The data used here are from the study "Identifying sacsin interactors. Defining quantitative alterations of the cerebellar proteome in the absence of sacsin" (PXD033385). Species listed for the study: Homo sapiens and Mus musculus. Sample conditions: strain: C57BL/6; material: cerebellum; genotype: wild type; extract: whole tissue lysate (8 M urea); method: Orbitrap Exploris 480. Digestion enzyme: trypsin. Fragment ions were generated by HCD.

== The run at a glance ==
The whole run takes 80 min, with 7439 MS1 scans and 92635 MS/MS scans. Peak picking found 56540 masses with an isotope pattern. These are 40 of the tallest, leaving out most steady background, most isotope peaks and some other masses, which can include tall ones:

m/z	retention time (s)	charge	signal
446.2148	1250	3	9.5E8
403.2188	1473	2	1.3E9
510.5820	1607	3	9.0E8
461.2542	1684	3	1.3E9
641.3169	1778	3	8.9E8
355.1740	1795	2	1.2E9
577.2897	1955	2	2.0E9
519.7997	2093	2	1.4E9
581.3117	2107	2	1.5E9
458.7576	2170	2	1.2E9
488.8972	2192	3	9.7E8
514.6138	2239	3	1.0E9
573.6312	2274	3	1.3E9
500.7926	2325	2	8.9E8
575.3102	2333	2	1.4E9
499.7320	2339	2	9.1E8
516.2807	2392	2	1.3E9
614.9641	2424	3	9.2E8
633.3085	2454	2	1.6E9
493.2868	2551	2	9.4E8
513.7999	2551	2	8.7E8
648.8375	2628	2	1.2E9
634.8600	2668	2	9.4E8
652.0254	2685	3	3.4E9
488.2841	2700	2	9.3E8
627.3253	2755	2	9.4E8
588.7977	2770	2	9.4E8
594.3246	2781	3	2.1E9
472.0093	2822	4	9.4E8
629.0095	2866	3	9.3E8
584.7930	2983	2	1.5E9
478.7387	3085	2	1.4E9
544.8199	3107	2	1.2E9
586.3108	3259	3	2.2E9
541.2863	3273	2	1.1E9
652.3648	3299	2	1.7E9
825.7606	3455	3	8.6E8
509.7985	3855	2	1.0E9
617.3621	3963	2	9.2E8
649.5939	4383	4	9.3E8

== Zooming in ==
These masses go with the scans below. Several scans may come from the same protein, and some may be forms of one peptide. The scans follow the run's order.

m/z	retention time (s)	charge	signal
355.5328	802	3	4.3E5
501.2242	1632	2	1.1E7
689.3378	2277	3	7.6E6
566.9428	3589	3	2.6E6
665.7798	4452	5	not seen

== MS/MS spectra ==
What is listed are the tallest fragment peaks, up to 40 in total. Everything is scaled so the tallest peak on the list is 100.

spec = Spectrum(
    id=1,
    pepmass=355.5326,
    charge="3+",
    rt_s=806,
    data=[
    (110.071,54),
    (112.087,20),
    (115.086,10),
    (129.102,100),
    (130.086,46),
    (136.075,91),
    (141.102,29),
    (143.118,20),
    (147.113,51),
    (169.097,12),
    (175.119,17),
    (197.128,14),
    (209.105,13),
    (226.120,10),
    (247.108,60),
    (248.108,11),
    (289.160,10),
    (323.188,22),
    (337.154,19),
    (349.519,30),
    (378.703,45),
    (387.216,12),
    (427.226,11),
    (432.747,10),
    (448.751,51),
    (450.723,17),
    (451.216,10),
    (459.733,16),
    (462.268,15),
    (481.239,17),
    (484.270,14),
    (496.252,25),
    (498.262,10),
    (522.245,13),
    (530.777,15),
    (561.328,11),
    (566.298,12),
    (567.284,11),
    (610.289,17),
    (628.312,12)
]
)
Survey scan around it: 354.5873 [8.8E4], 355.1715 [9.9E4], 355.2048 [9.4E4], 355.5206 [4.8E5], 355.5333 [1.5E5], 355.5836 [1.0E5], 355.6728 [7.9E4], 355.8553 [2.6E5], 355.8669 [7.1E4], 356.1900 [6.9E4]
Fragment assignments: -
Interpretation: no reliable match

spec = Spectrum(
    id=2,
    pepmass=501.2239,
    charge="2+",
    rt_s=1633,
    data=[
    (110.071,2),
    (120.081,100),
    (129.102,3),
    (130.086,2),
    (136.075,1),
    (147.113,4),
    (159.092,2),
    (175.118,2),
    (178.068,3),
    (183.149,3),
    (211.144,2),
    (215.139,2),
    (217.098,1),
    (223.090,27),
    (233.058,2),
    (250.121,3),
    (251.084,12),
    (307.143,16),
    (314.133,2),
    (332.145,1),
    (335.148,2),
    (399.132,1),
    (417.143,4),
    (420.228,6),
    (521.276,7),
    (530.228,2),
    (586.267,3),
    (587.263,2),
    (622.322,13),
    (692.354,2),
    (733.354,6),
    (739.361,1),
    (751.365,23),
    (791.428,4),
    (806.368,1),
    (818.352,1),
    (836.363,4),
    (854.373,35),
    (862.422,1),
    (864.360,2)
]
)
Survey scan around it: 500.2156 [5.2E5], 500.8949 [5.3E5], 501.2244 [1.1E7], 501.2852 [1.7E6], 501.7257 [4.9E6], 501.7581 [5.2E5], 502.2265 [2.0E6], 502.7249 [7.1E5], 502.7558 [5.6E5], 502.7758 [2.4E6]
Fragment assignments: 147.113 = y1, 250.121 = y2, 307.143 = y3, 420.228 = y4, 521.276 = y5, 622.322 = y6, 751.365 = y7, 854.373 = y8, 251.084 = b2, 129.102 = y1-H2O, 130.086 = y1-NH3, 733.354 = y7-H2O, 836.363 = y8-H2O, 223.090 = a2, 215.139 = internal-TI, 233.058 = internal-CE, 314.133 = internal-ETT-H2O, 332.145 = internal-ETT, 120.081 = Imm-F
Interpretation: FCETTIGCK [99%]
From: Glycerol-3-phosphate dehydrogenase [NAD(+)], cytoplasmic (Gpd1, P13707)

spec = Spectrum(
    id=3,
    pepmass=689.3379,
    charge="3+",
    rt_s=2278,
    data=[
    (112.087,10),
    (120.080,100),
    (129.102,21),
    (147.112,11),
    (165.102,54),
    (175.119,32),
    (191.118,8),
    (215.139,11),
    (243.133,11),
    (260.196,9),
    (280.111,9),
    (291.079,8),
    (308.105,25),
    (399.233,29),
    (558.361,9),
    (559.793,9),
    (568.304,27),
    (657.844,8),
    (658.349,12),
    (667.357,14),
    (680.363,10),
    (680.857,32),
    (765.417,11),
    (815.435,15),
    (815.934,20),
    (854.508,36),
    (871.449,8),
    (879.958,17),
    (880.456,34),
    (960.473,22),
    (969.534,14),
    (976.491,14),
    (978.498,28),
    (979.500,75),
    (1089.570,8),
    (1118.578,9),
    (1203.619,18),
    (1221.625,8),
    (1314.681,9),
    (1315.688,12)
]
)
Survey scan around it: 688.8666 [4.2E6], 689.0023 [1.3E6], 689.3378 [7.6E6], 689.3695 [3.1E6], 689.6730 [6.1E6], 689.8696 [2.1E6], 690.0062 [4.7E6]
Fragment assignments: 147.112 = y1, 260.196 = y2, 558.361 = y5, 854.508 = y8, 969.534 = y9, 1314.681 = y12, 657.844 = y12 2+, 815.435 = y15 2+, 879.958 = y16 2+, 308.105 = b2, 129.102 = y1-H2O, 871.449 = y16-NH3 2+, 280.111 = a2, 120.080 = Imm-F, 658.349 = y12 2+ iso1, 815.934 = y15 2+ iso1, 880.456 = y16 2+ iso1, 1315.688 = y12 iso1
Interpretation: FC[Carbamidomethyl]ETTIGC[Carbamidomethyl]KDPAQGQLLK [90%]
From: Glycerol-3-phosphate dehydrogenase [NAD(+)], cytoplasmic (Gpd1, P13707)

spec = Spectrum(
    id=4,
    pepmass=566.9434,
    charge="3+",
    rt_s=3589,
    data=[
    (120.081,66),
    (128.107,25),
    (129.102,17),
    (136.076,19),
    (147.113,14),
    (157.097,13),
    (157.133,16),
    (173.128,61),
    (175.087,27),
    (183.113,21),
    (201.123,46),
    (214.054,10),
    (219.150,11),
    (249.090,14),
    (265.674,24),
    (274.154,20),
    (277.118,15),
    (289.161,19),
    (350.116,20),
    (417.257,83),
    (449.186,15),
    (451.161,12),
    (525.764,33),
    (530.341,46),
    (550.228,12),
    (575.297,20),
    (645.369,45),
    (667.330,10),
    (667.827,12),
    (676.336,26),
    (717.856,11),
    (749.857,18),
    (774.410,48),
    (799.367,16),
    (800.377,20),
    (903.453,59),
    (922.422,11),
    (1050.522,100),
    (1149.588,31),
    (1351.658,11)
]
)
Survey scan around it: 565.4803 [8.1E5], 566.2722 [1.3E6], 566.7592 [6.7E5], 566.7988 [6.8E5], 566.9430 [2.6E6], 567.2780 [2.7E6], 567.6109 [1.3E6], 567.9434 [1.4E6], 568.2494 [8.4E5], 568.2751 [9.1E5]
Fragment assignments: 147.113 = y1, 417.257 = y4, 530.341 = y5, 265.674 = y5 2+, 645.369 = y6, 774.410 = y7, 903.453 = y8, 1050.522 = y9, 525.764 = y9 2+, 1149.588 = y10, 575.297 = y10 2+, 1351.658 = y11, 676.336 = y11 2+, 749.857 = y12 2+, 800.377 = y13 2+, 201.123 = b2, 550.228 = b4, 129.102 = y1-H2O, 667.330 = y11-H2O 2+, 667.827 = y11-NH3 2+, 717.856 = y12-CH4SO 2+, 183.113 = b2-H2O, 173.128 = a2, 249.090 = internal-TM[Oxidation], 277.118 = internal-FE, 350.116 = internal-M[Oxidation]W[Oxidation], 449.186 = internal-M[Oxidation]W[Oxidation]V, 451.161 = internal-TM[Oxidation]W[Oxidation], 120.081 = Imm-F
Interpretation: VTM[Oxidation]W[Oxidation]VFEEDIGGRK [90%]
From: Glycerol-3-phosphate dehydrogenase [NAD(+)], cytoplasmic (Gpd1, P13707)

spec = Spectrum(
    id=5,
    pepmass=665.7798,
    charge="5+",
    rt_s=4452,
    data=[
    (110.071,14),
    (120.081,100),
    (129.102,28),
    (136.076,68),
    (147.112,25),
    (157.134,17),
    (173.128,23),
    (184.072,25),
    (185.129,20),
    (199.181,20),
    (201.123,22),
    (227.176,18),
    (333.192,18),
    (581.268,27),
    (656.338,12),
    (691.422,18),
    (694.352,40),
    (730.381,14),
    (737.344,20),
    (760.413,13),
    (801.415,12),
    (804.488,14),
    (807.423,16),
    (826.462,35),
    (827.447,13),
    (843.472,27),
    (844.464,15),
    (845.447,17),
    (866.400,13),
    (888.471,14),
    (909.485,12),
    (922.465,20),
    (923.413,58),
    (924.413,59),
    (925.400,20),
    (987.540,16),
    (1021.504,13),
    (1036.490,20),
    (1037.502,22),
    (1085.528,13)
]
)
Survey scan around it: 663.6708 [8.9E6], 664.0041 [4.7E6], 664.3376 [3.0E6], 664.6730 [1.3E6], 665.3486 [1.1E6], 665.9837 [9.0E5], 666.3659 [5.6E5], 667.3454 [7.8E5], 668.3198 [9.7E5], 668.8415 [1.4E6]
Fragment assignments: 147.112 = y1, 826.462 = y7, 691.422 = b7, 804.488 = b8, 129.102 = y1-H2O, 110.071 = Imm-H, 120.081 = Imm-F
Interpretation: LPPNVVAIPDVVQAATGADILVFVVPHQFIGK [60%]; else none of these [40%]
From: Glycerol-3-phosphate dehydrogenase [NAD(+)], cytoplasmic (Gpd1, P13707), if the peptide is right

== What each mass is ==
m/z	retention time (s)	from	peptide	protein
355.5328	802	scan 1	unassigned	-
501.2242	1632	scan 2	FCETTIGCK	Gpd1
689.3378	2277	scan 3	FC[Carbamidomethyl]ETTIGC[Carbamidomethyl]KDPAQGQLLK	Gpd1
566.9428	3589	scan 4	VTM[Oxidation]W[Oxidation]VFEEDIGGRK	Gpd1
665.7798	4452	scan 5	LPPNVVAIPDVVQAATGADILVFVVPHQFIGK (uncertain)	Gpd1, if the peptide is right

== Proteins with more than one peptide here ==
- Scans 2, 3 and 4: 3 peptides of Glycerol-3-phosphate dehydrogenase [NAD(+)], cytoplasmic (Gpd1, P13707). These scans cover residues 36-49 and 161-178 of its 349 residues. Scan 5 may belong here too.